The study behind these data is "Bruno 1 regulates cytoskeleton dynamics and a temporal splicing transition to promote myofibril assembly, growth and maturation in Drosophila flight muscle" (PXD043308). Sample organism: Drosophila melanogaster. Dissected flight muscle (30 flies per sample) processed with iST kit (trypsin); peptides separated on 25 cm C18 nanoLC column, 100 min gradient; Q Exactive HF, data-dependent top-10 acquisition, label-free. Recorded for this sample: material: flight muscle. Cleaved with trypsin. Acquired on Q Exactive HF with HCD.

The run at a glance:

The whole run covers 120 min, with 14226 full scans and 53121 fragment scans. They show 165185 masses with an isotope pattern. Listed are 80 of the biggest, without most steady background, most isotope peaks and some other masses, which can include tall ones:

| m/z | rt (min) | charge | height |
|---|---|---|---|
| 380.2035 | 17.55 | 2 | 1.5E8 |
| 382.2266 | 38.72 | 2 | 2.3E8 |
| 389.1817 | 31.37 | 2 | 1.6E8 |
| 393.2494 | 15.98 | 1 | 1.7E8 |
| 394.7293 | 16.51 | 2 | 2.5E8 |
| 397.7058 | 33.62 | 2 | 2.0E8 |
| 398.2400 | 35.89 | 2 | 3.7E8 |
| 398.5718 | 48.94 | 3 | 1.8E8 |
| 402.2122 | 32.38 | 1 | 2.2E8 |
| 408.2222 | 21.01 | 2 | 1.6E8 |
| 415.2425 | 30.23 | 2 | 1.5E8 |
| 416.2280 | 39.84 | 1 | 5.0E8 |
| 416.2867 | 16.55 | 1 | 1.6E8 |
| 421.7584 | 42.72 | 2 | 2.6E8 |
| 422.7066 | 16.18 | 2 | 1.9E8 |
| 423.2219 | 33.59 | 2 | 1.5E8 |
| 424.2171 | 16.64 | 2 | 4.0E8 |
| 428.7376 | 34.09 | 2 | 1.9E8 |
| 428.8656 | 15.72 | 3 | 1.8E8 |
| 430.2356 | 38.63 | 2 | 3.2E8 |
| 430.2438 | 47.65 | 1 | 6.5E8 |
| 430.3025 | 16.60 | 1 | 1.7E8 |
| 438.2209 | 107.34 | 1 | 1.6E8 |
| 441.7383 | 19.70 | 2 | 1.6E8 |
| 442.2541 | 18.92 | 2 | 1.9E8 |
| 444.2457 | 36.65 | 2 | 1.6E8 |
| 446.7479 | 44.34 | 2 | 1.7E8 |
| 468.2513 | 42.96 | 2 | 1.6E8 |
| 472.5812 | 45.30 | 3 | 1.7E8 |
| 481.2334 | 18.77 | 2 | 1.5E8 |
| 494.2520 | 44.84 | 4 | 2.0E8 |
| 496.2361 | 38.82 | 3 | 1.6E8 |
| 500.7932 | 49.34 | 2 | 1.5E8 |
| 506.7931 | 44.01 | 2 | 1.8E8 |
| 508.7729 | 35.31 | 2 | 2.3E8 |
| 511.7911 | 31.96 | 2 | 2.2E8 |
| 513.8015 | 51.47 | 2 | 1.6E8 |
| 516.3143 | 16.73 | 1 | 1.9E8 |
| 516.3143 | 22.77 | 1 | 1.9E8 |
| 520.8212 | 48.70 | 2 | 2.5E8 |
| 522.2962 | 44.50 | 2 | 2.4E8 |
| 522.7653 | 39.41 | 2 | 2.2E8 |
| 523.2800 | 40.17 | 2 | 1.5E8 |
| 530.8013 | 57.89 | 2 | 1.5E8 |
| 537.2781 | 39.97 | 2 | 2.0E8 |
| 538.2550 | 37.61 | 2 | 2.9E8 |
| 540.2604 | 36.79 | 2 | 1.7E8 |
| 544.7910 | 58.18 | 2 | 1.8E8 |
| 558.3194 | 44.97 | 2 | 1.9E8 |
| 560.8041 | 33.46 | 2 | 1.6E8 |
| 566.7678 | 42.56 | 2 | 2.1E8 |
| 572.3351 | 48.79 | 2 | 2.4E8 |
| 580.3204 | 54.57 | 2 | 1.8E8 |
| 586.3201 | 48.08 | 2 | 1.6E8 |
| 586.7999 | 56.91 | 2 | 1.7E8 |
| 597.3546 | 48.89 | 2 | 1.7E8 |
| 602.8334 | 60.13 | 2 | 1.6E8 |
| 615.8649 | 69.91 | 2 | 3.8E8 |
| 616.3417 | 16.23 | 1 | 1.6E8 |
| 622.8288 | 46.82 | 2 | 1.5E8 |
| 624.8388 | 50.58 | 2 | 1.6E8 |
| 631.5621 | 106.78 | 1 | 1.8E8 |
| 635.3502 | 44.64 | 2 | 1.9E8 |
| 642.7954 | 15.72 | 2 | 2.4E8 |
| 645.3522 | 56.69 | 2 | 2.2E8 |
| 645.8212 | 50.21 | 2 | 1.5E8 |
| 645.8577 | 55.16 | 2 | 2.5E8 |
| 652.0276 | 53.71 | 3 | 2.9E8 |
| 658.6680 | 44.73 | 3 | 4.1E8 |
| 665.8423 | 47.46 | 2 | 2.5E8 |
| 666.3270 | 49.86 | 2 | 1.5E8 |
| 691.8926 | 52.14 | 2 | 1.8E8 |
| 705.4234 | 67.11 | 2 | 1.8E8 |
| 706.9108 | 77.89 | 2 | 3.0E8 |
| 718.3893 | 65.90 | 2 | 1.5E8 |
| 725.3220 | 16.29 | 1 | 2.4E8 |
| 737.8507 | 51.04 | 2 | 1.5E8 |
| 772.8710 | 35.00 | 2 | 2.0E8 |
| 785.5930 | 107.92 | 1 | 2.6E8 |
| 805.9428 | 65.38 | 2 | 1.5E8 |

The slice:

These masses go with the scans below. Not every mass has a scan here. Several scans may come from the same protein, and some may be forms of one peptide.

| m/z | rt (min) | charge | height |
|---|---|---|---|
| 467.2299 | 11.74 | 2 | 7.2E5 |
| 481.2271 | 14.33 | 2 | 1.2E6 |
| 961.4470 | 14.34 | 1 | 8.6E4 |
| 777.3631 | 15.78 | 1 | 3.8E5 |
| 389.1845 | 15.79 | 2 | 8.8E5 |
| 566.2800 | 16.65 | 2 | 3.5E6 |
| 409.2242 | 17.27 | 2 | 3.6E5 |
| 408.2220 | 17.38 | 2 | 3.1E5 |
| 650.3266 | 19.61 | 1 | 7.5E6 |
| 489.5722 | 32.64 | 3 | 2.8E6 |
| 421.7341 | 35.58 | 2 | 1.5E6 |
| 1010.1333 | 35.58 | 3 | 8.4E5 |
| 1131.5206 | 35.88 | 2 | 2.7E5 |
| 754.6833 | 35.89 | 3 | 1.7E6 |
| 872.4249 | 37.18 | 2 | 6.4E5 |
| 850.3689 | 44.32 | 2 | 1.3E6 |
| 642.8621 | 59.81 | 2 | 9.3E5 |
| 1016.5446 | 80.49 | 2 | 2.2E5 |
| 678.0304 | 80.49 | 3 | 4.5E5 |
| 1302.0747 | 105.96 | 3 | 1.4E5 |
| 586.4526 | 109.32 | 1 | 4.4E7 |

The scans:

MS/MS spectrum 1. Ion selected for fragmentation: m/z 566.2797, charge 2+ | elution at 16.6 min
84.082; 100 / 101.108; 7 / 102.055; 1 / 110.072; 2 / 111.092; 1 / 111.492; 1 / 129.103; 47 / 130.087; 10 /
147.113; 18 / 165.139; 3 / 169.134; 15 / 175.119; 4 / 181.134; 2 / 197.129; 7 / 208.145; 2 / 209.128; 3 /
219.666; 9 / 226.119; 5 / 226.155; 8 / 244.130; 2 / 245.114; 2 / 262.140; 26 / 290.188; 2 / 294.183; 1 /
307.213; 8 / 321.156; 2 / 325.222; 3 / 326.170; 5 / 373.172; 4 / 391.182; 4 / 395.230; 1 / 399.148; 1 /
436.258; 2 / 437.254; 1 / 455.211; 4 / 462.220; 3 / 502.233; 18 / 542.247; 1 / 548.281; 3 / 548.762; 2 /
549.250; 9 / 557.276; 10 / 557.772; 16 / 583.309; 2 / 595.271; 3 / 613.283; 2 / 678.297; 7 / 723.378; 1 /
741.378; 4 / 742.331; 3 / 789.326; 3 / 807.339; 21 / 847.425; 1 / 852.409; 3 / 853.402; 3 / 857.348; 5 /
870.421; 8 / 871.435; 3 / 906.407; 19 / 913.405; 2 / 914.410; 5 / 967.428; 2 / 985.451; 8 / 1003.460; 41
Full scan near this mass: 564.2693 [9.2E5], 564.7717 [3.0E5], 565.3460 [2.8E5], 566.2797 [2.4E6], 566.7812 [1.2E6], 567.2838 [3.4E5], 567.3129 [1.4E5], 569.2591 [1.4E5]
Peak labels: y1 +K 147.11, y2 +D 262.14, y3 +E 391.18, y4 +A 462.22, y5 +S 549.25, y6 +E 678.30, y7 +E 807.34, y8 +V 906.41, y9 +P 1003.46, y9^2+ 502.23, b2 +KP 226.16, b3 +V 325.22, b5 +EE 583.31, b7 +SA 741.38, b8 +E 870.42, b9 +D 985.45, y1-H2O 129.10, y1-NH3 130.09, y2-H2O 244.13, y2-NH3 245.11, y3-H2O 373.17, y7-H2O 789.33, b2-H2O 208.15, b2-NH3 209.13, b3-H2O 307.21, b4-H2O 436.26, b8-H2O 852.41, b8-NH3 853.40, a1 101.11, prec-H2O^2+ 557.28, prec-NH3^2+ 557.77, internal-PV-CO 169.13, internal-PV 197.13, internal-PVE 326.17, internal-PVEE 455.21, internal-PVEES 542.25, internal-PVEESA 613.28, imm. K-NH3 84.08, imm. E 102.06
Ranked matches:
* KPVEESAEDK	secure
From: Tenectin isoform 1 (tnc, D0UGE6)

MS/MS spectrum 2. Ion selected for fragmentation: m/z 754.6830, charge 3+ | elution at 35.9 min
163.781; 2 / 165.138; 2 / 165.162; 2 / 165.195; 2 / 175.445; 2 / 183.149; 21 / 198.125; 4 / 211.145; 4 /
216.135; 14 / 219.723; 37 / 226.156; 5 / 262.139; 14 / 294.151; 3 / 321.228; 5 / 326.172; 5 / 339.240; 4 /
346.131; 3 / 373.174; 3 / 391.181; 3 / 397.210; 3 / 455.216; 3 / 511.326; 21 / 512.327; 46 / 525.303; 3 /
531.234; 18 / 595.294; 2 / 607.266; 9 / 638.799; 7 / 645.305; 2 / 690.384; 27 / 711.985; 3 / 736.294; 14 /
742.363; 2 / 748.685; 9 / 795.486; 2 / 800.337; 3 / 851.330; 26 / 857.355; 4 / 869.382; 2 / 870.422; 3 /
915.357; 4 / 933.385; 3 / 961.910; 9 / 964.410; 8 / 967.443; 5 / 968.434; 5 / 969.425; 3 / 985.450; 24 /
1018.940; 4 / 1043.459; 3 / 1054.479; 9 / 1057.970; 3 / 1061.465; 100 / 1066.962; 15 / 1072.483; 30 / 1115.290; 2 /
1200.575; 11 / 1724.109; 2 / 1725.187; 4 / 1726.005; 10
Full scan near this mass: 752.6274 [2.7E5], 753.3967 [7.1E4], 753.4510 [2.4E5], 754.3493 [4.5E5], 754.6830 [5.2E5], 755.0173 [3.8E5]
Peak labels: y2 +DK 262.14, y3 +E 391.18, y5 +SE 607.27, y6 +E 736.29, y7 +D 851.33, y8 +I 964.41, y9 +P 1061.47, y9^2+ 531.23, y10^2+ +K 595.29, y11^2+ +S 638.80, y16^2+ 933.39, y17^2+ +G 961.91, y19^2+ +PI 1066.96, b2 +KP 226.16, b3 +I 339.24, b5 +GE 525.30, b8 +SEE 870.42, b9 +D 985.45, b10 +S 1072.48, b11 +K 1200.58, b19^2+ 1057.97, y3-H2O 373.17, y9-H2O 1043.46, b3-H2O 321.23, b9-H2O 967.44, b9-NH3 968.43, b10-H2O 1054.48, prec-NH3^3+ 748.69, internal-PI-CO 183.15, internal-SK-H2O 198.13, internal-PI 211.15, internal-SK 216.14, internal-PID 326.17, internal-PIGE 397.21, internal-PIDE 455.22
Ranked matches:
* KPIGESEEDSKPIDESEEDK via the M+1 peak	secure
From: Tenectin isoform 1 (tnc, D0UGE6)

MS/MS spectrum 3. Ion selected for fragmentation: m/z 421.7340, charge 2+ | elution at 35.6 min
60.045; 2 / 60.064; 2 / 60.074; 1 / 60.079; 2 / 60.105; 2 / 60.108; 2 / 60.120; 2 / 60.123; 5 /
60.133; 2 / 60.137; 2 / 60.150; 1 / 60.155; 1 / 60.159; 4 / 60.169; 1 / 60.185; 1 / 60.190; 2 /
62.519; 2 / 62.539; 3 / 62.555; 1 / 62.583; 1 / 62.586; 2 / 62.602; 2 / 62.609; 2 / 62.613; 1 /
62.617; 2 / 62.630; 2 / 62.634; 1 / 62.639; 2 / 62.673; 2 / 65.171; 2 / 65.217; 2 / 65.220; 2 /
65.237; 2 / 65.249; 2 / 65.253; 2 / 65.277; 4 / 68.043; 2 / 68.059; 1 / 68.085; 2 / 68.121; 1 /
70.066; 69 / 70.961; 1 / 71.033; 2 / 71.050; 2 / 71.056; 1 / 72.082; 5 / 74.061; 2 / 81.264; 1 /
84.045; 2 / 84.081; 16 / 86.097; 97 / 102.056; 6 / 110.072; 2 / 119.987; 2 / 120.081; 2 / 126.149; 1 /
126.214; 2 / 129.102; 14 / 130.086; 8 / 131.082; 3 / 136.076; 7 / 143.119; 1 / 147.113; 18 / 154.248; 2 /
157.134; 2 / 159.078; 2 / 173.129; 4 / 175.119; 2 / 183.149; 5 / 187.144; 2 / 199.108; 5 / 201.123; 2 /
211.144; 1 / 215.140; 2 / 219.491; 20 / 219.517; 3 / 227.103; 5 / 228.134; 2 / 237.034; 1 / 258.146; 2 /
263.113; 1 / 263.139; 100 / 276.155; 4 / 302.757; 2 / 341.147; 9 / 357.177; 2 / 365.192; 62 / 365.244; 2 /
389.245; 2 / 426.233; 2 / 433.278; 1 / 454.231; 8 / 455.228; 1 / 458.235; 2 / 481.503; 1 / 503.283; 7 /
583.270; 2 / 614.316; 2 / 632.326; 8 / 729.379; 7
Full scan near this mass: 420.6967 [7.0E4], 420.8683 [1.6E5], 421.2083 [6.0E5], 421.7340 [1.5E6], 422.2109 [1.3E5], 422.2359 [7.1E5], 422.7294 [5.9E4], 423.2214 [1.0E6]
Peak labels: y1 +K 147.11, y2 +E 276.16, y3 +L 389.25, y4 +N 503.28, y5 +E 632.33, y6 +P 729.38, y6^2+ 365.19, b2 +LP 211.14, b4 +EN 454.23, y1-H2O 129.10, y1-NH3 130.09, y2-H2O 258.15, y5-H2O 614.32, a2 183.15, a4 426.23, internal-PE-CO 199.11, internal-PE 227.10, internal-NL 228.13, internal-PEN 341.15, internal-ENL 357.18, internal-PENLE 583.27, imm. P 70.07, imm. E-H2O 84.05, imm. K-NH3 84.08, imm. L/I 86.10, imm. E 102.06
Ranked matches:
* LPENLEK	secure
From: Tenectin isoform 1 (tnc, D0UGE6)

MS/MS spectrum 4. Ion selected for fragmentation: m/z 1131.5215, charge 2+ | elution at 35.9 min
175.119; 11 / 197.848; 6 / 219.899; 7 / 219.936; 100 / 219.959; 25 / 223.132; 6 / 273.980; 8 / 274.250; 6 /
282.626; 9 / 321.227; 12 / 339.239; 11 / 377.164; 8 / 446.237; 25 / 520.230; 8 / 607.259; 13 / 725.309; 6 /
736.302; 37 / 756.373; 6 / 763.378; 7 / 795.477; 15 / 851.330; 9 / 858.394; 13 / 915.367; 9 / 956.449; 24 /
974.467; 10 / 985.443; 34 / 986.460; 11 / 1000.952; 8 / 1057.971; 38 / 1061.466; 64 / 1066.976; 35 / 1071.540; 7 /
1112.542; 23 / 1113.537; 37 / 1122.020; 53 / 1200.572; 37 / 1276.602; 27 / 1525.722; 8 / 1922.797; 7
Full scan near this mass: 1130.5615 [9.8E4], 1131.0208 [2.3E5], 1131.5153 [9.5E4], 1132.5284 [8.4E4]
Peak labels: y4 520.23, y5 +S 607.26, y6 +E 736.30, y7 +D 851.33, y9 +PI 1061.47, y11 +SK 1276.60, y17 1922.80, y19^2+ +PI 1066.98, b3 +KPI 339.24, b9 985.44, b11 +SK 1200.57, b14 +PID 1525.72, b14^2+ 763.38, b19^2+ 1057.97, b3-H2O 321.23, prec-H2O^2+ 1122.02
Ranked matches:
* KPIGESEEDSKPIDESEEDK via the M+1 peak	probable
From: Tenectin isoform 1 (tnc, D0UGE6)

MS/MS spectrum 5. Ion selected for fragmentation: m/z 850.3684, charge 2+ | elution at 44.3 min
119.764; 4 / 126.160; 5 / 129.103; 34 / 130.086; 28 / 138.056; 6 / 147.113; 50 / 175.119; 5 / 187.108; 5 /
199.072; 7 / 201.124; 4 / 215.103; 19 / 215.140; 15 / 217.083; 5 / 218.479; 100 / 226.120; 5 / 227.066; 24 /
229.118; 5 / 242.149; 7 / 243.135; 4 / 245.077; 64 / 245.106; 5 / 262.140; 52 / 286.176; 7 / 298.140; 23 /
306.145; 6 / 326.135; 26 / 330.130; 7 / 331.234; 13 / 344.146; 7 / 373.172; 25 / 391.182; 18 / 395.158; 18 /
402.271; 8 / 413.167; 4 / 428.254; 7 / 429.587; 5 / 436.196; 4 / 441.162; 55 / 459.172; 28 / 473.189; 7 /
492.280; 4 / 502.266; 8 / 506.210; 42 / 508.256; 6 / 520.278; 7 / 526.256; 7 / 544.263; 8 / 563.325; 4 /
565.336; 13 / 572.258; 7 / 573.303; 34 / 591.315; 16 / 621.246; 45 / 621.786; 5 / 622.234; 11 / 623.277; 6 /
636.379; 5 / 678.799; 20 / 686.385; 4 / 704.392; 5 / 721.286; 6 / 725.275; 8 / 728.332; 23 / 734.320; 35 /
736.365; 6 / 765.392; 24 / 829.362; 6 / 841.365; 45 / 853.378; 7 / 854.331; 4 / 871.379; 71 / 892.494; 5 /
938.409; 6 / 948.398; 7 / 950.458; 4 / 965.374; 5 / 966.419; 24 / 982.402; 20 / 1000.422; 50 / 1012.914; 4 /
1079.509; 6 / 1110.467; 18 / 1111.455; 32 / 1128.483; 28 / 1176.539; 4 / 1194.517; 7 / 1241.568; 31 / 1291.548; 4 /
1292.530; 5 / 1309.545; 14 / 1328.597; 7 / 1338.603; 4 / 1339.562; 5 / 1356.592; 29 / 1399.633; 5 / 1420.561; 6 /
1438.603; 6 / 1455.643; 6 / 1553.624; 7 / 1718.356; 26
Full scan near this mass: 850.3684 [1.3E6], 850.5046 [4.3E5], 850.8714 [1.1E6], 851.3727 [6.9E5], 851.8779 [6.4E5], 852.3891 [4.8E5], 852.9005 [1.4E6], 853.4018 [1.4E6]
Peak labels: no ion series assigned
Ranked matches: none found

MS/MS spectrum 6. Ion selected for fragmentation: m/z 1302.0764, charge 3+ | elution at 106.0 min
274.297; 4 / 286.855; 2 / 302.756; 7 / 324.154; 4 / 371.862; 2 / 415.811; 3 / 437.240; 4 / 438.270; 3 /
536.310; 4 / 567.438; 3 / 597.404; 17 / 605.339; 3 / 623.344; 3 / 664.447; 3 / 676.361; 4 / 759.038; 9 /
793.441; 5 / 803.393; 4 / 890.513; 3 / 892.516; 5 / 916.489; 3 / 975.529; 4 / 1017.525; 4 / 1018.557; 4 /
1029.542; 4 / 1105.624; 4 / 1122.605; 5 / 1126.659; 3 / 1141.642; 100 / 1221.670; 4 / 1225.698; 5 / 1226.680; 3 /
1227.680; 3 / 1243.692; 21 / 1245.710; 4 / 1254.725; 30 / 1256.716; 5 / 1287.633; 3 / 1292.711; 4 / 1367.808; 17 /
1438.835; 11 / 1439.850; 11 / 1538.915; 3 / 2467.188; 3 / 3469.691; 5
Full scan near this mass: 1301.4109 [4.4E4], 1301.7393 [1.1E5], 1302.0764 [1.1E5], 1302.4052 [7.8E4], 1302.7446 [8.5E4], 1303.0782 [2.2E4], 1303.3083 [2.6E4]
Peak labels: y5 597.40, y10 1141.64, y11 +L 1254.73, y12 +I 1367.81, y13 +A 1438.84, b6 664.45, b9 +SYD 1029.54, b11 +IT 1243.69, b11-H2O 1225.70, b11-NH3 1226.68, internal-PPE 324.15, internal-PPEL 437.24, internal-LPLN 438.27, internal-PPELV 536.31, internal-PPELVS 623.34, b11-NH3 M+1 1227.68, y13 M+1 1439.85
Ranked matches:
* LLPLNLSYDITPPELVSAVVTEVAILPC(cam)TSVPVILR via the M+2 peak	uncertain
From: Translation initiation factor eIF2B subunit delta (eIF2Bdelta, Q9W1Q8), if the peptide is right

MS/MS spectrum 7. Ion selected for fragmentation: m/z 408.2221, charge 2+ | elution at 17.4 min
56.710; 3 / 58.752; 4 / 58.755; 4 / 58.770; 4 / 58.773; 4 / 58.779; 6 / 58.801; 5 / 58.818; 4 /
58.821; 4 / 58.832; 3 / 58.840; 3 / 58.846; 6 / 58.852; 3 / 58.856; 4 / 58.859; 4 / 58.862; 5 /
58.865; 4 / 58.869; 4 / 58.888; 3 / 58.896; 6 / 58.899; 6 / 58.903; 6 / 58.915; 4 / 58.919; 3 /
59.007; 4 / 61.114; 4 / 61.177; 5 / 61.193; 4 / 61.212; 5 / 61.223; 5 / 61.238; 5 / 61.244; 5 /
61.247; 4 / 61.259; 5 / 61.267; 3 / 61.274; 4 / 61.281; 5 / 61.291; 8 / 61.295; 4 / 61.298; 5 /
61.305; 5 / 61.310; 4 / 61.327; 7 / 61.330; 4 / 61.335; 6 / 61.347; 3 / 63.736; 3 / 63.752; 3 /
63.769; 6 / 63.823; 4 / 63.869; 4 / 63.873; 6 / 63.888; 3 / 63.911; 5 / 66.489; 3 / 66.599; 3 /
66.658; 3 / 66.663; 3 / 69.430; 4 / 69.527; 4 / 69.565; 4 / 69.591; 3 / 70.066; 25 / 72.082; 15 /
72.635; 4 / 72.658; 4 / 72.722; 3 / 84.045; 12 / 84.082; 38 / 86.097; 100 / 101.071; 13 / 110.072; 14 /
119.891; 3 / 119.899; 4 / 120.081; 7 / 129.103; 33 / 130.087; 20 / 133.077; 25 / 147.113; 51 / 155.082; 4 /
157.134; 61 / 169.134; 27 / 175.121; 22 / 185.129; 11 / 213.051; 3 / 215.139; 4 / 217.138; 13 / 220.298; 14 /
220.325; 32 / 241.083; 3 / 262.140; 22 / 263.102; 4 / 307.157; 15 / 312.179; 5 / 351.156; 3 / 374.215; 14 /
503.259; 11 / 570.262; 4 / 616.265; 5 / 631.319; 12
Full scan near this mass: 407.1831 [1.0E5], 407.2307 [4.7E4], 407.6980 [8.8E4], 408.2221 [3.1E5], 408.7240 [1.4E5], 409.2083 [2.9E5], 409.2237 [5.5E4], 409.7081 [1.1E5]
Peak labels: y1 +R 175.12, y3 +AQ 374.22, y4 +E 503.26, y5 +Q 631.32, b2 +AI 185.13, y5-H2O^2+ 307.16, a2 157.13, imm. E-H2O 84.05, imm. L/I 86.10, imm. Q 101.07
Ranked matches:
* AIQEAQR	probable
From: Translation initiation factor eIF2B subunit delta (eIF2Bdelta, Q9W1Q8)

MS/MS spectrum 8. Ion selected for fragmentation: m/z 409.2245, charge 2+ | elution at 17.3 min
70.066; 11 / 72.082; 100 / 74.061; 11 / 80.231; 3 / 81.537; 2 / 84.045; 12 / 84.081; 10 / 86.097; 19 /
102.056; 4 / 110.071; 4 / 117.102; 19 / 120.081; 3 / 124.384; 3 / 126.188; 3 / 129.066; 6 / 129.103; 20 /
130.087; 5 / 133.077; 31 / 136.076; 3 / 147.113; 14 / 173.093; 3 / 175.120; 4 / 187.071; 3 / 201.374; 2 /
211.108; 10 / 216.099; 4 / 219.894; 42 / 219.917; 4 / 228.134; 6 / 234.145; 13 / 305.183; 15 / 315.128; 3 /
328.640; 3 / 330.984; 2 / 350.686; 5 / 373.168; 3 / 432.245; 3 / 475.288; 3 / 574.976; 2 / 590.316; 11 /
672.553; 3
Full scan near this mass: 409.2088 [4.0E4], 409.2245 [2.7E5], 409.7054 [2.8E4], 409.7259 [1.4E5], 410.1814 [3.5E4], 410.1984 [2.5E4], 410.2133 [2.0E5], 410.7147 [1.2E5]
Peak labels: y1 +K 147.11, y2 +S 234.15, y3 +A 305.18, y5 +AV 475.29, y6 +D 590.32, b2 +VQ 228.13, y1-H2O 129.10, y1-NH3 130.09, y7-H2O^2+ 350.69, b2-NH3 211.11, internal-DA 187.07, internal-QDA 315.13, imm. V 72.08, imm. Q-NH3 84.05, imm. K-NH3 84.08
Ranked matches:
* VQDAVASK	secure
From: Translation initiation factor eIF2B subunit delta (eIF2Bdelta, Q9W1Q8)

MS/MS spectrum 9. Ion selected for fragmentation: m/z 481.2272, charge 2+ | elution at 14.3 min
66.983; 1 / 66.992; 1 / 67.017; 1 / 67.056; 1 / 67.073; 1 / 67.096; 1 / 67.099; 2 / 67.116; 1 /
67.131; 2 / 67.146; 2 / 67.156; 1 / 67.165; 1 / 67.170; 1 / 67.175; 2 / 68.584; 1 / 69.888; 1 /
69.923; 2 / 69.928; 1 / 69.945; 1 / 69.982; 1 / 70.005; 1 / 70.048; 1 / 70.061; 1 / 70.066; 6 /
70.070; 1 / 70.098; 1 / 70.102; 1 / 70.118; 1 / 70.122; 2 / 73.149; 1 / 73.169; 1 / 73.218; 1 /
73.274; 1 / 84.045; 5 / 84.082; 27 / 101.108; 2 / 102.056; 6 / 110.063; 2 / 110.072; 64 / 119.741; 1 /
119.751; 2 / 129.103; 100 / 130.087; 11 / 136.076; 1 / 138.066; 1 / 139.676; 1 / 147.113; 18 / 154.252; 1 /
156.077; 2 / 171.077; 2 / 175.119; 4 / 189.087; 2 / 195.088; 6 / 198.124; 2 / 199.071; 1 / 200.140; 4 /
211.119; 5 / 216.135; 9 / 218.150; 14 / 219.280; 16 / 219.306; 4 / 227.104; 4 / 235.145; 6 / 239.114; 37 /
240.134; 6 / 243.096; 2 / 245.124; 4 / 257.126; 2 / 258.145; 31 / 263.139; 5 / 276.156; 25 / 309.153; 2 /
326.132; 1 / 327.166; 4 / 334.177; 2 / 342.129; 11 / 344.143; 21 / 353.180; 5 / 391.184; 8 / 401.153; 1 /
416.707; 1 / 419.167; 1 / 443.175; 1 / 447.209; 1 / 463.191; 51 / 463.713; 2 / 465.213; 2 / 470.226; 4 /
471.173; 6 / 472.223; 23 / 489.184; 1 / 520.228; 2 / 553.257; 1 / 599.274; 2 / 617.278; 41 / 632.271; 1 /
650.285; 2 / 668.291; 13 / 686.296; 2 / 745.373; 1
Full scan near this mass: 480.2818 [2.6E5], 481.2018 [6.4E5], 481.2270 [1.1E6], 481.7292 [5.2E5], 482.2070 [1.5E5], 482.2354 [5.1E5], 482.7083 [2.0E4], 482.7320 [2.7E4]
Peak labels: y1 +K 147.11, y2 +E 276.16, y3 +D 391.18, y4 +E 520.23, y5 +P 617.28, y6 +K 745.37, y7^2+ +S 416.71, b6 686.30, y1-H2O 129.10, y1-NH3 130.09, y2-H2O 258.15, y5-H2O 599.27, b2-H2O 199.07, b3-H2O 327.17, b5-H2O 553.26, b6-H2O 668.29, a1 102.06, a2 189.09, prec-H2O^2+ 472.22, internal-PED 342.13, internal-KPED 470.23, internal-PEDE 471.17, imm. P 70.07, imm. E-H2O 84.05, imm. K-NH3 84.08, imm. K 101.11
Ranked matches:
* ESKPEDEK	secure
From: Tenectin isoform 1 (tnc, D0UGE6)

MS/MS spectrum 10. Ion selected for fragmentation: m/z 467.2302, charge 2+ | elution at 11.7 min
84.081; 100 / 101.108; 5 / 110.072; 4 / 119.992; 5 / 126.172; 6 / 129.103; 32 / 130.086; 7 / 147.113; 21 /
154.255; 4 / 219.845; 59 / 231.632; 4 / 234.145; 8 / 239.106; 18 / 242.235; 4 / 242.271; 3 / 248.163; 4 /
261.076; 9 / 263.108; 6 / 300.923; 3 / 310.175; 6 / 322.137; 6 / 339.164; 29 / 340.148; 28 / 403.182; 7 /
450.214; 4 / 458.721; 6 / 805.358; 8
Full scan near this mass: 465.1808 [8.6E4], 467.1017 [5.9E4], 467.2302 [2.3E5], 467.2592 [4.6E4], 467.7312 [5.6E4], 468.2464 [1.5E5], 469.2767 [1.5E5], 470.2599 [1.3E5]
Peak labels: y1 +K 147.11, y2 +T 248.16, y4 +DS 450.21, y7 +PEE 805.36, y7^2+ 403.18, y1-H2O 129.10, y1-NH3 130.09, a1 101.11, prec-NH3^2+ 458.72, imm. K-NH3 84.08
Ranked matches:
* KPEEDSTK	favoured
From: Tenectin isoform 1 (tnc, D0UGE6), if the peptide is right

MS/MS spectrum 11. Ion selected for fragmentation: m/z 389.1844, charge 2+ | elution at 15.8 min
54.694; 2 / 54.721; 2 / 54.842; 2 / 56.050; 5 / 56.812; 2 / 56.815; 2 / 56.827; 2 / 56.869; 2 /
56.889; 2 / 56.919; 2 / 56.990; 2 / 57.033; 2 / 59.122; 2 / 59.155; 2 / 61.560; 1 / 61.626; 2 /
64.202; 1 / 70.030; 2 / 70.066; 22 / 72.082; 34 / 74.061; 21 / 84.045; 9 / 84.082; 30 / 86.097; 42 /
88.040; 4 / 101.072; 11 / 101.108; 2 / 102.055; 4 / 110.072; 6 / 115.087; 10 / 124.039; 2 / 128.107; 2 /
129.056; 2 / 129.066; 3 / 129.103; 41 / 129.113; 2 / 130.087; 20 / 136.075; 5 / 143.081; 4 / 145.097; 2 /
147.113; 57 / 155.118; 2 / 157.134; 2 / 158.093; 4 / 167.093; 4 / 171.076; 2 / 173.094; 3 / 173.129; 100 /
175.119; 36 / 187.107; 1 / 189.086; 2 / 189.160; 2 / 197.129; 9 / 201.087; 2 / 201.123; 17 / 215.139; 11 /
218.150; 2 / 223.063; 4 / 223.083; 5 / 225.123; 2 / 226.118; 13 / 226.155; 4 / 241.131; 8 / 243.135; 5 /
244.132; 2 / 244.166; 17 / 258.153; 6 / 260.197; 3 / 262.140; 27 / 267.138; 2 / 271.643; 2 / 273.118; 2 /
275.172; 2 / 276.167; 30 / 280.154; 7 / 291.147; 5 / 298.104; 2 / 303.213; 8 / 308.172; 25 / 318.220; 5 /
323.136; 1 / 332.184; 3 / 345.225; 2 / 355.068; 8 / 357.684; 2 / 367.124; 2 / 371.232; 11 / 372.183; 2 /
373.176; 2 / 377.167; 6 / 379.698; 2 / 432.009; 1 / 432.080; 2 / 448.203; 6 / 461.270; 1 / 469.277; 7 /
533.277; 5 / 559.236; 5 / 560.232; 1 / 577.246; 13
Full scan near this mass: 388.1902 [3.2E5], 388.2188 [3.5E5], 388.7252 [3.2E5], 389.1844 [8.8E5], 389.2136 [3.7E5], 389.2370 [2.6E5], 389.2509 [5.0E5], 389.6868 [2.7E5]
Peak labels: y1 +K 147.11, y2 +D 262.14, y3 +D 377.17, y4 +A 448.20, y5 +E 577.25, b2 +TV 201.12, y1-H2O 129.10, y1-NH3 130.09, y2-H2O 244.13, y5-H2O 559.24, a1 74.06, a2 173.13, imm. V 72.08, imm. E-H2O 84.05, imm. K-NH3 84.08, imm. D 88.04, imm. K 101.11, imm. E 102.06
Ranked matches:
* TVEADDK	secure
From: Tenectin isoform 1 (tnc, D0UGE6)

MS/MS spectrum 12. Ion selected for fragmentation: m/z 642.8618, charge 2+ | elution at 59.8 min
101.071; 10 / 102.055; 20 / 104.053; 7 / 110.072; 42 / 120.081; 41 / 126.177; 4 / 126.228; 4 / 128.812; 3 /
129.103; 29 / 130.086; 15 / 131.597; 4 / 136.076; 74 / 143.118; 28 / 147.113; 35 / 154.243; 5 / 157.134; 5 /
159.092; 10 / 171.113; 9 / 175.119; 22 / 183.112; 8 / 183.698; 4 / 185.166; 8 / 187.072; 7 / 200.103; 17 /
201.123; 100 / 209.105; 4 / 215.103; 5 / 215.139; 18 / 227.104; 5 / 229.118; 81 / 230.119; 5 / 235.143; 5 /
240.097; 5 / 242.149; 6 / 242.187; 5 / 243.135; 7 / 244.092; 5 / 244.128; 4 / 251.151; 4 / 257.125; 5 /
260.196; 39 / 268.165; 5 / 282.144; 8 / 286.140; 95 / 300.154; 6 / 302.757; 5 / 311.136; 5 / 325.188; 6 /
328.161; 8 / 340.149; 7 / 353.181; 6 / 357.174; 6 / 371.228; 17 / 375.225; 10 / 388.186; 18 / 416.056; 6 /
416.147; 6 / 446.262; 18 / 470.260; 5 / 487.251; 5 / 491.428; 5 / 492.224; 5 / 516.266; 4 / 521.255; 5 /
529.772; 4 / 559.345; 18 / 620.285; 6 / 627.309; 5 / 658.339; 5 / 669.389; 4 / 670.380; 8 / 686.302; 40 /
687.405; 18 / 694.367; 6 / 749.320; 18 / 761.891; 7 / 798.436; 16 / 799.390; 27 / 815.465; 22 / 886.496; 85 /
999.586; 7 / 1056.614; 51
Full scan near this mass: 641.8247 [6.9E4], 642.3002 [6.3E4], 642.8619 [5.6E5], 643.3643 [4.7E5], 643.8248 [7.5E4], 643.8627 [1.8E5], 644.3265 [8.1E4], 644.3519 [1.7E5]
Peak labels: y1 +K 147.11, y2 +L 260.20, y3 +D 375.23, y4 +A 446.26, y5 +L 559.35, y6 +Q 687.41, y7 +Q 815.47, y8 +A 886.50, y9 +I 999.59, y10 +G 1056.61, b2 +VE 229.12, b3 +G 286.14, b5 +IA 470.26, y1-H2O 129.10, y1-NH3 130.09, y2-H2O 242.19, y6-H2O 669.39, y6-NH3 670.38, y7-NH3 798.44, a2 201.12, internal-GI-CO 143.12, internal-GI 171.11, internal-EG 187.07, internal-AQ 200.10, internal-QL 242.15, internal-QQ 257.13, internal-EGI-H2O 282.14, internal-EGI 300.15, internal-AQQ 328.16, imm. Q 101.07, imm. E 102.06
Ranked matches:
* VEGIAQQLADLK	secure
From: Translation initiation factor eIF2B subunit delta (eIF2Bdelta, Q9W1Q8)

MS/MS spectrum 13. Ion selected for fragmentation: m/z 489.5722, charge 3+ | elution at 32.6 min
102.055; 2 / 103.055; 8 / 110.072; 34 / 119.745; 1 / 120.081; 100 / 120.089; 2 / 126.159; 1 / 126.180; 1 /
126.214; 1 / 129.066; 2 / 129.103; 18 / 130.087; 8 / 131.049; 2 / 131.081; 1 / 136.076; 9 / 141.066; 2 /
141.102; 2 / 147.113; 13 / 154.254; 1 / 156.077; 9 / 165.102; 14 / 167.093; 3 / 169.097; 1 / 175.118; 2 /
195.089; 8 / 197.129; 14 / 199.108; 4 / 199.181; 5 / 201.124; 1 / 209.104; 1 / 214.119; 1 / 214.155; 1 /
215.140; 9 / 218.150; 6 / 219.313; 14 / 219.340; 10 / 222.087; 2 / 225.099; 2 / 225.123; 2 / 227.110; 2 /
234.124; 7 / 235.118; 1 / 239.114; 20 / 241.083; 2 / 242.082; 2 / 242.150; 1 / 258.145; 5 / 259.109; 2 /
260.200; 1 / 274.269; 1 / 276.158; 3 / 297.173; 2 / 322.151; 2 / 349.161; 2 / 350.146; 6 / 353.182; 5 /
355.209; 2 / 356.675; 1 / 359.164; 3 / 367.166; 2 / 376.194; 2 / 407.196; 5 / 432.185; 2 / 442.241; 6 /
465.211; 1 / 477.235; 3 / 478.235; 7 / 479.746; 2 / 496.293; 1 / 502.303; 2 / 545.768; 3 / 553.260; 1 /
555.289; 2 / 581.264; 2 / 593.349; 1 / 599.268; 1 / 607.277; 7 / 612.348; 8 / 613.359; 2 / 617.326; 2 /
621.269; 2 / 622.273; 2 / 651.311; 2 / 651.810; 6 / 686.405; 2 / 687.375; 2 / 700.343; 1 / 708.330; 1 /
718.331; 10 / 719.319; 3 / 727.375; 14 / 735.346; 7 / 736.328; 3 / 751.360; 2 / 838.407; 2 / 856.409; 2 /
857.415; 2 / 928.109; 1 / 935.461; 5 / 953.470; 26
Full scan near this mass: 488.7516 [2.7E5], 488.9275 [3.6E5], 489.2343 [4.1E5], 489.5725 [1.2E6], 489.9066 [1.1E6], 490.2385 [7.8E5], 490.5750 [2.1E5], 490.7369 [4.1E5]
Peak labels: no ion series assigned
Ranked matches: no reliable match

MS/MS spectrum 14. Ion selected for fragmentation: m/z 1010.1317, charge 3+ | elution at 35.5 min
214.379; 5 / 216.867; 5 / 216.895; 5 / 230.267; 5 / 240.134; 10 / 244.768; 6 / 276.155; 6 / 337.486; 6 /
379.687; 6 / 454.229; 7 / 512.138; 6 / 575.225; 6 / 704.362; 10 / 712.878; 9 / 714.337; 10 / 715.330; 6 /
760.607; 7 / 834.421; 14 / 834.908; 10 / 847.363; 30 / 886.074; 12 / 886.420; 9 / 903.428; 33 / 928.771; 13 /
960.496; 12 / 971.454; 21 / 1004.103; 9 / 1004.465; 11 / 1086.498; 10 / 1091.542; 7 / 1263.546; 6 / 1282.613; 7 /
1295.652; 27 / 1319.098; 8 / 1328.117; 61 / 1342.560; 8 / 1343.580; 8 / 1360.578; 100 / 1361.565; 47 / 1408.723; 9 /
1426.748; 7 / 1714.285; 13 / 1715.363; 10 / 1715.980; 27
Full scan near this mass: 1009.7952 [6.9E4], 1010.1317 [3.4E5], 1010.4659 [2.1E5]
Peak labels: y2 +EK 276.16, y7 847.36, y11 1263.55, y12 +P 1360.58, y17^2+ 971.45, y23^2+ 1328.12, b9 1086.50, b11 +PV 1282.61, b14^2+ +EQK 834.42, y12-H2O 1342.56, y23-H2O^2+ 1319.10, prec-NH3^3+ 1004.10, internal-PVEQ 454.23, internal-PTEEEK 714.34
Ranked matches:
* DEKPTEEEKPVEQKPTGEEPSEEEEK via the M+1 peak	probable
From: Tenectin isoform 1 (tnc, D0UGE6)

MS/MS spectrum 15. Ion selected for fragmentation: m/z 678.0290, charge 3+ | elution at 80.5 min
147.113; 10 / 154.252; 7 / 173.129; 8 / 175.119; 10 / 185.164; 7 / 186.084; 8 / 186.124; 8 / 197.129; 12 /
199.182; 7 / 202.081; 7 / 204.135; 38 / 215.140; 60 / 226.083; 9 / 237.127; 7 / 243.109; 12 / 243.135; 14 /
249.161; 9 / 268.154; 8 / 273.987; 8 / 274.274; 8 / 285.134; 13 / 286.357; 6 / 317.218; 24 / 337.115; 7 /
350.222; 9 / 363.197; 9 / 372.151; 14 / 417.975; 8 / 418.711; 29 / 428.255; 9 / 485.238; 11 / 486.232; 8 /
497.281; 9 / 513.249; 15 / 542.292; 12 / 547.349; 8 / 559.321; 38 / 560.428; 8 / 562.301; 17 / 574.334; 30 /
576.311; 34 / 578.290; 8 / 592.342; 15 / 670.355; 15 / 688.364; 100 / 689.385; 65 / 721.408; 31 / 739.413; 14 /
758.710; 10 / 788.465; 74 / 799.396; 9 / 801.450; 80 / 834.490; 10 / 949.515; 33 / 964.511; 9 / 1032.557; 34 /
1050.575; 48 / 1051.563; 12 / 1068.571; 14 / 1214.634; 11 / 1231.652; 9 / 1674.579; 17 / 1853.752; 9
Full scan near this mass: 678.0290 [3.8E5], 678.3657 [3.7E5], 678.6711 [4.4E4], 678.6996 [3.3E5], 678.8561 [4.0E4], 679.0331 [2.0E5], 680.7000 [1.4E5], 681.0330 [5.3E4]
Peak labels: y1 +K 147.11, y2 +G 204.14, y3 +I 317.22, y5 +NQ 559.32, y6 +E 688.36, y7 +I 801.45, y8 +Y 964.51, b2 +EL 243.14, b5 +LVH 592.34, b6 +F 739.41, b9 +IDT 1068.57, y2-H2O 186.12, y4-NH3 428.26, y5-NH3 542.29, y6-H2O 670.36, b5-H2O 574.33, b6-H2O 721.41, b7-H2O 834.49, b8-H2O 949.52, b9-H2O 1050.58, a2 215.14, internal-NQ 243.11, internal-HF 285.13, internal-LVH 350.22, internal-ENQ 372.15, internal-IENQ 485.24, internal-HFID 513.25
Ranked matches:
* ELLVHFIDTYIENQIGK	secure
From: Translation initiation factor eIF2B subunit delta (eIF2Bdelta, Q9W1Q8)

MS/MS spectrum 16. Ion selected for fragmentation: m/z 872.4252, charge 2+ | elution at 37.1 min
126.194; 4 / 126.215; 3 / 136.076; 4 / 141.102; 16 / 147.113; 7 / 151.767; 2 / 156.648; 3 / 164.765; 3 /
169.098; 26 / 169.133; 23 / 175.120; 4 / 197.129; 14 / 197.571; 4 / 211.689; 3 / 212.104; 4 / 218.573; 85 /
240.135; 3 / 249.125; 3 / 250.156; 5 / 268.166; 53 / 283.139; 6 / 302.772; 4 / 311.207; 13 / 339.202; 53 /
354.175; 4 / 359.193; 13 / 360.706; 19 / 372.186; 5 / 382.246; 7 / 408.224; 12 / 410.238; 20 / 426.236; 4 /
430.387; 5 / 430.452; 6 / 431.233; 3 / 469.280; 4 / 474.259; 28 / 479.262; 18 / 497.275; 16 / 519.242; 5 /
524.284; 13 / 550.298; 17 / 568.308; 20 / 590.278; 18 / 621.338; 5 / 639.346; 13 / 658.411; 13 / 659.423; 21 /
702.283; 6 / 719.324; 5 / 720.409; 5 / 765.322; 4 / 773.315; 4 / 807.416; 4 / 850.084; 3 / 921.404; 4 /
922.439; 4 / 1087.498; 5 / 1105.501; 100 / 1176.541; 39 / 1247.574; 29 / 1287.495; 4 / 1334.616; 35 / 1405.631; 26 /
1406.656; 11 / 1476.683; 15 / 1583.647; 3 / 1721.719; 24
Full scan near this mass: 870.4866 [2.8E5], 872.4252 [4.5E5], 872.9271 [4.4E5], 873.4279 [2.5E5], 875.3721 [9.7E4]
Peak labels: y1 +K 147.11, y4 +DQE 519.24, y5 +A 590.28, y6 +E 719.32, y10 1105.50, y11 +A 1176.54, y12 +A 1247.57, y13 +S 1334.62, y14 +A 1405.63, y15 +A 1476.68, b2 +AP 169.10, b3 +V 268.17, b4 +A 339.20, b5 +A 410.24, b6 +S 497.28, b7 +A 568.31, b8 +A 639.35, y10-H2O 1087.50, b3-H2O 250.16, b6-H2O 479.26, b7-H2O 550.30, b8-H2O 621.34, a2 141.10, a4 311.21, a5 382.25, a6 469.28, internal-PV-CO 169.13, internal-PV 197.13, internal-AAP 240.14, internal-PVAAS 426.24
Ranked matches:
* APVAASAAPSTTEADQEK	secure
From: Translation initiation factor eIF2B subunit delta (eIF2Bdelta, Q9W1Q8)

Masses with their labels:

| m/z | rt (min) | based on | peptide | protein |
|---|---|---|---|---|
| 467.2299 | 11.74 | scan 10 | KPEEDSTK (uncertain) | tnc, if the peptide is right |
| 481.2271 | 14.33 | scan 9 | ESKPEDEK | tnc |
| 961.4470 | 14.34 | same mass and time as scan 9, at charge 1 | ESKPEDEK | tnc |
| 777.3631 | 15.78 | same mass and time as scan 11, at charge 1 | TVEADDK | tnc |
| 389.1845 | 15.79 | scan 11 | TVEADDK | tnc |
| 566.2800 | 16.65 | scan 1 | KPVEESAEDK | tnc |
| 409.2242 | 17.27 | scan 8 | VQDAVASK | eIF2Bdelta |
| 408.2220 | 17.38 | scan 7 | AIQEAQR | eIF2Bdelta |
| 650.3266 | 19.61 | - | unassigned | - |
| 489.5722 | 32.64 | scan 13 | unassigned | - |
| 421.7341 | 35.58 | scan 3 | LPENLEK | tnc |
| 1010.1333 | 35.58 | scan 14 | DEKPTEEEKPVEQKPTGEEPSEEEEK via the M+1 peak | tnc |
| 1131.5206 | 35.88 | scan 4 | KPIGESEEDSKPIDESEEDK via the M+1 peak | tnc |
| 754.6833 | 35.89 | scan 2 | KPIGESEEDSKPIDESEEDK via the M+1 peak | tnc |
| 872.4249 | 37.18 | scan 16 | APVAASAAPSTTEADQEK | eIF2Bdelta |
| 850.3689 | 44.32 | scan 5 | unassigned | - |
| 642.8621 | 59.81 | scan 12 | VEGIAQQLADLK | eIF2Bdelta |
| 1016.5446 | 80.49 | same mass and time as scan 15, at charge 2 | ELLVHFIDTYIENQIGK | eIF2Bdelta |
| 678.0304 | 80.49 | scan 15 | ELLVHFIDTYIENQIGK | eIF2Bdelta |
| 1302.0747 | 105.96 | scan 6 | LLPLNLSYDITPPELVSAVVTEVAILPC(cam)TSVPVILR via the M+2 peak (uncertain) | eIF2Bdelta, if the peptide is right |
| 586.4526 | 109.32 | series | likely a PEG-type polymer or detergent, one of a series with steps of C2H4O | - |

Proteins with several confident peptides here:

- Scans 1, 2, 3, 4, 9, 11 and 14: 6 peptides of Tenectin isoform 1 (tnc, D0UGE6). These scans cover residues 1155-1161, 1266-1295, 1320-1327, 1567-1573 and 1855-1880 of its 2819 residues. Scan 10 may belong here too.
- Scans 7, 8, 12, 15 and 16: 5 peptides of Translation initiation factor eIF2B subunit delta (eIF2Bdelta, Q9W1Q8). These scans cover residues 129-136, 179-190, 195-212, 224-230 and 402-418 of its 626 residues. Scan 6 may belong here too.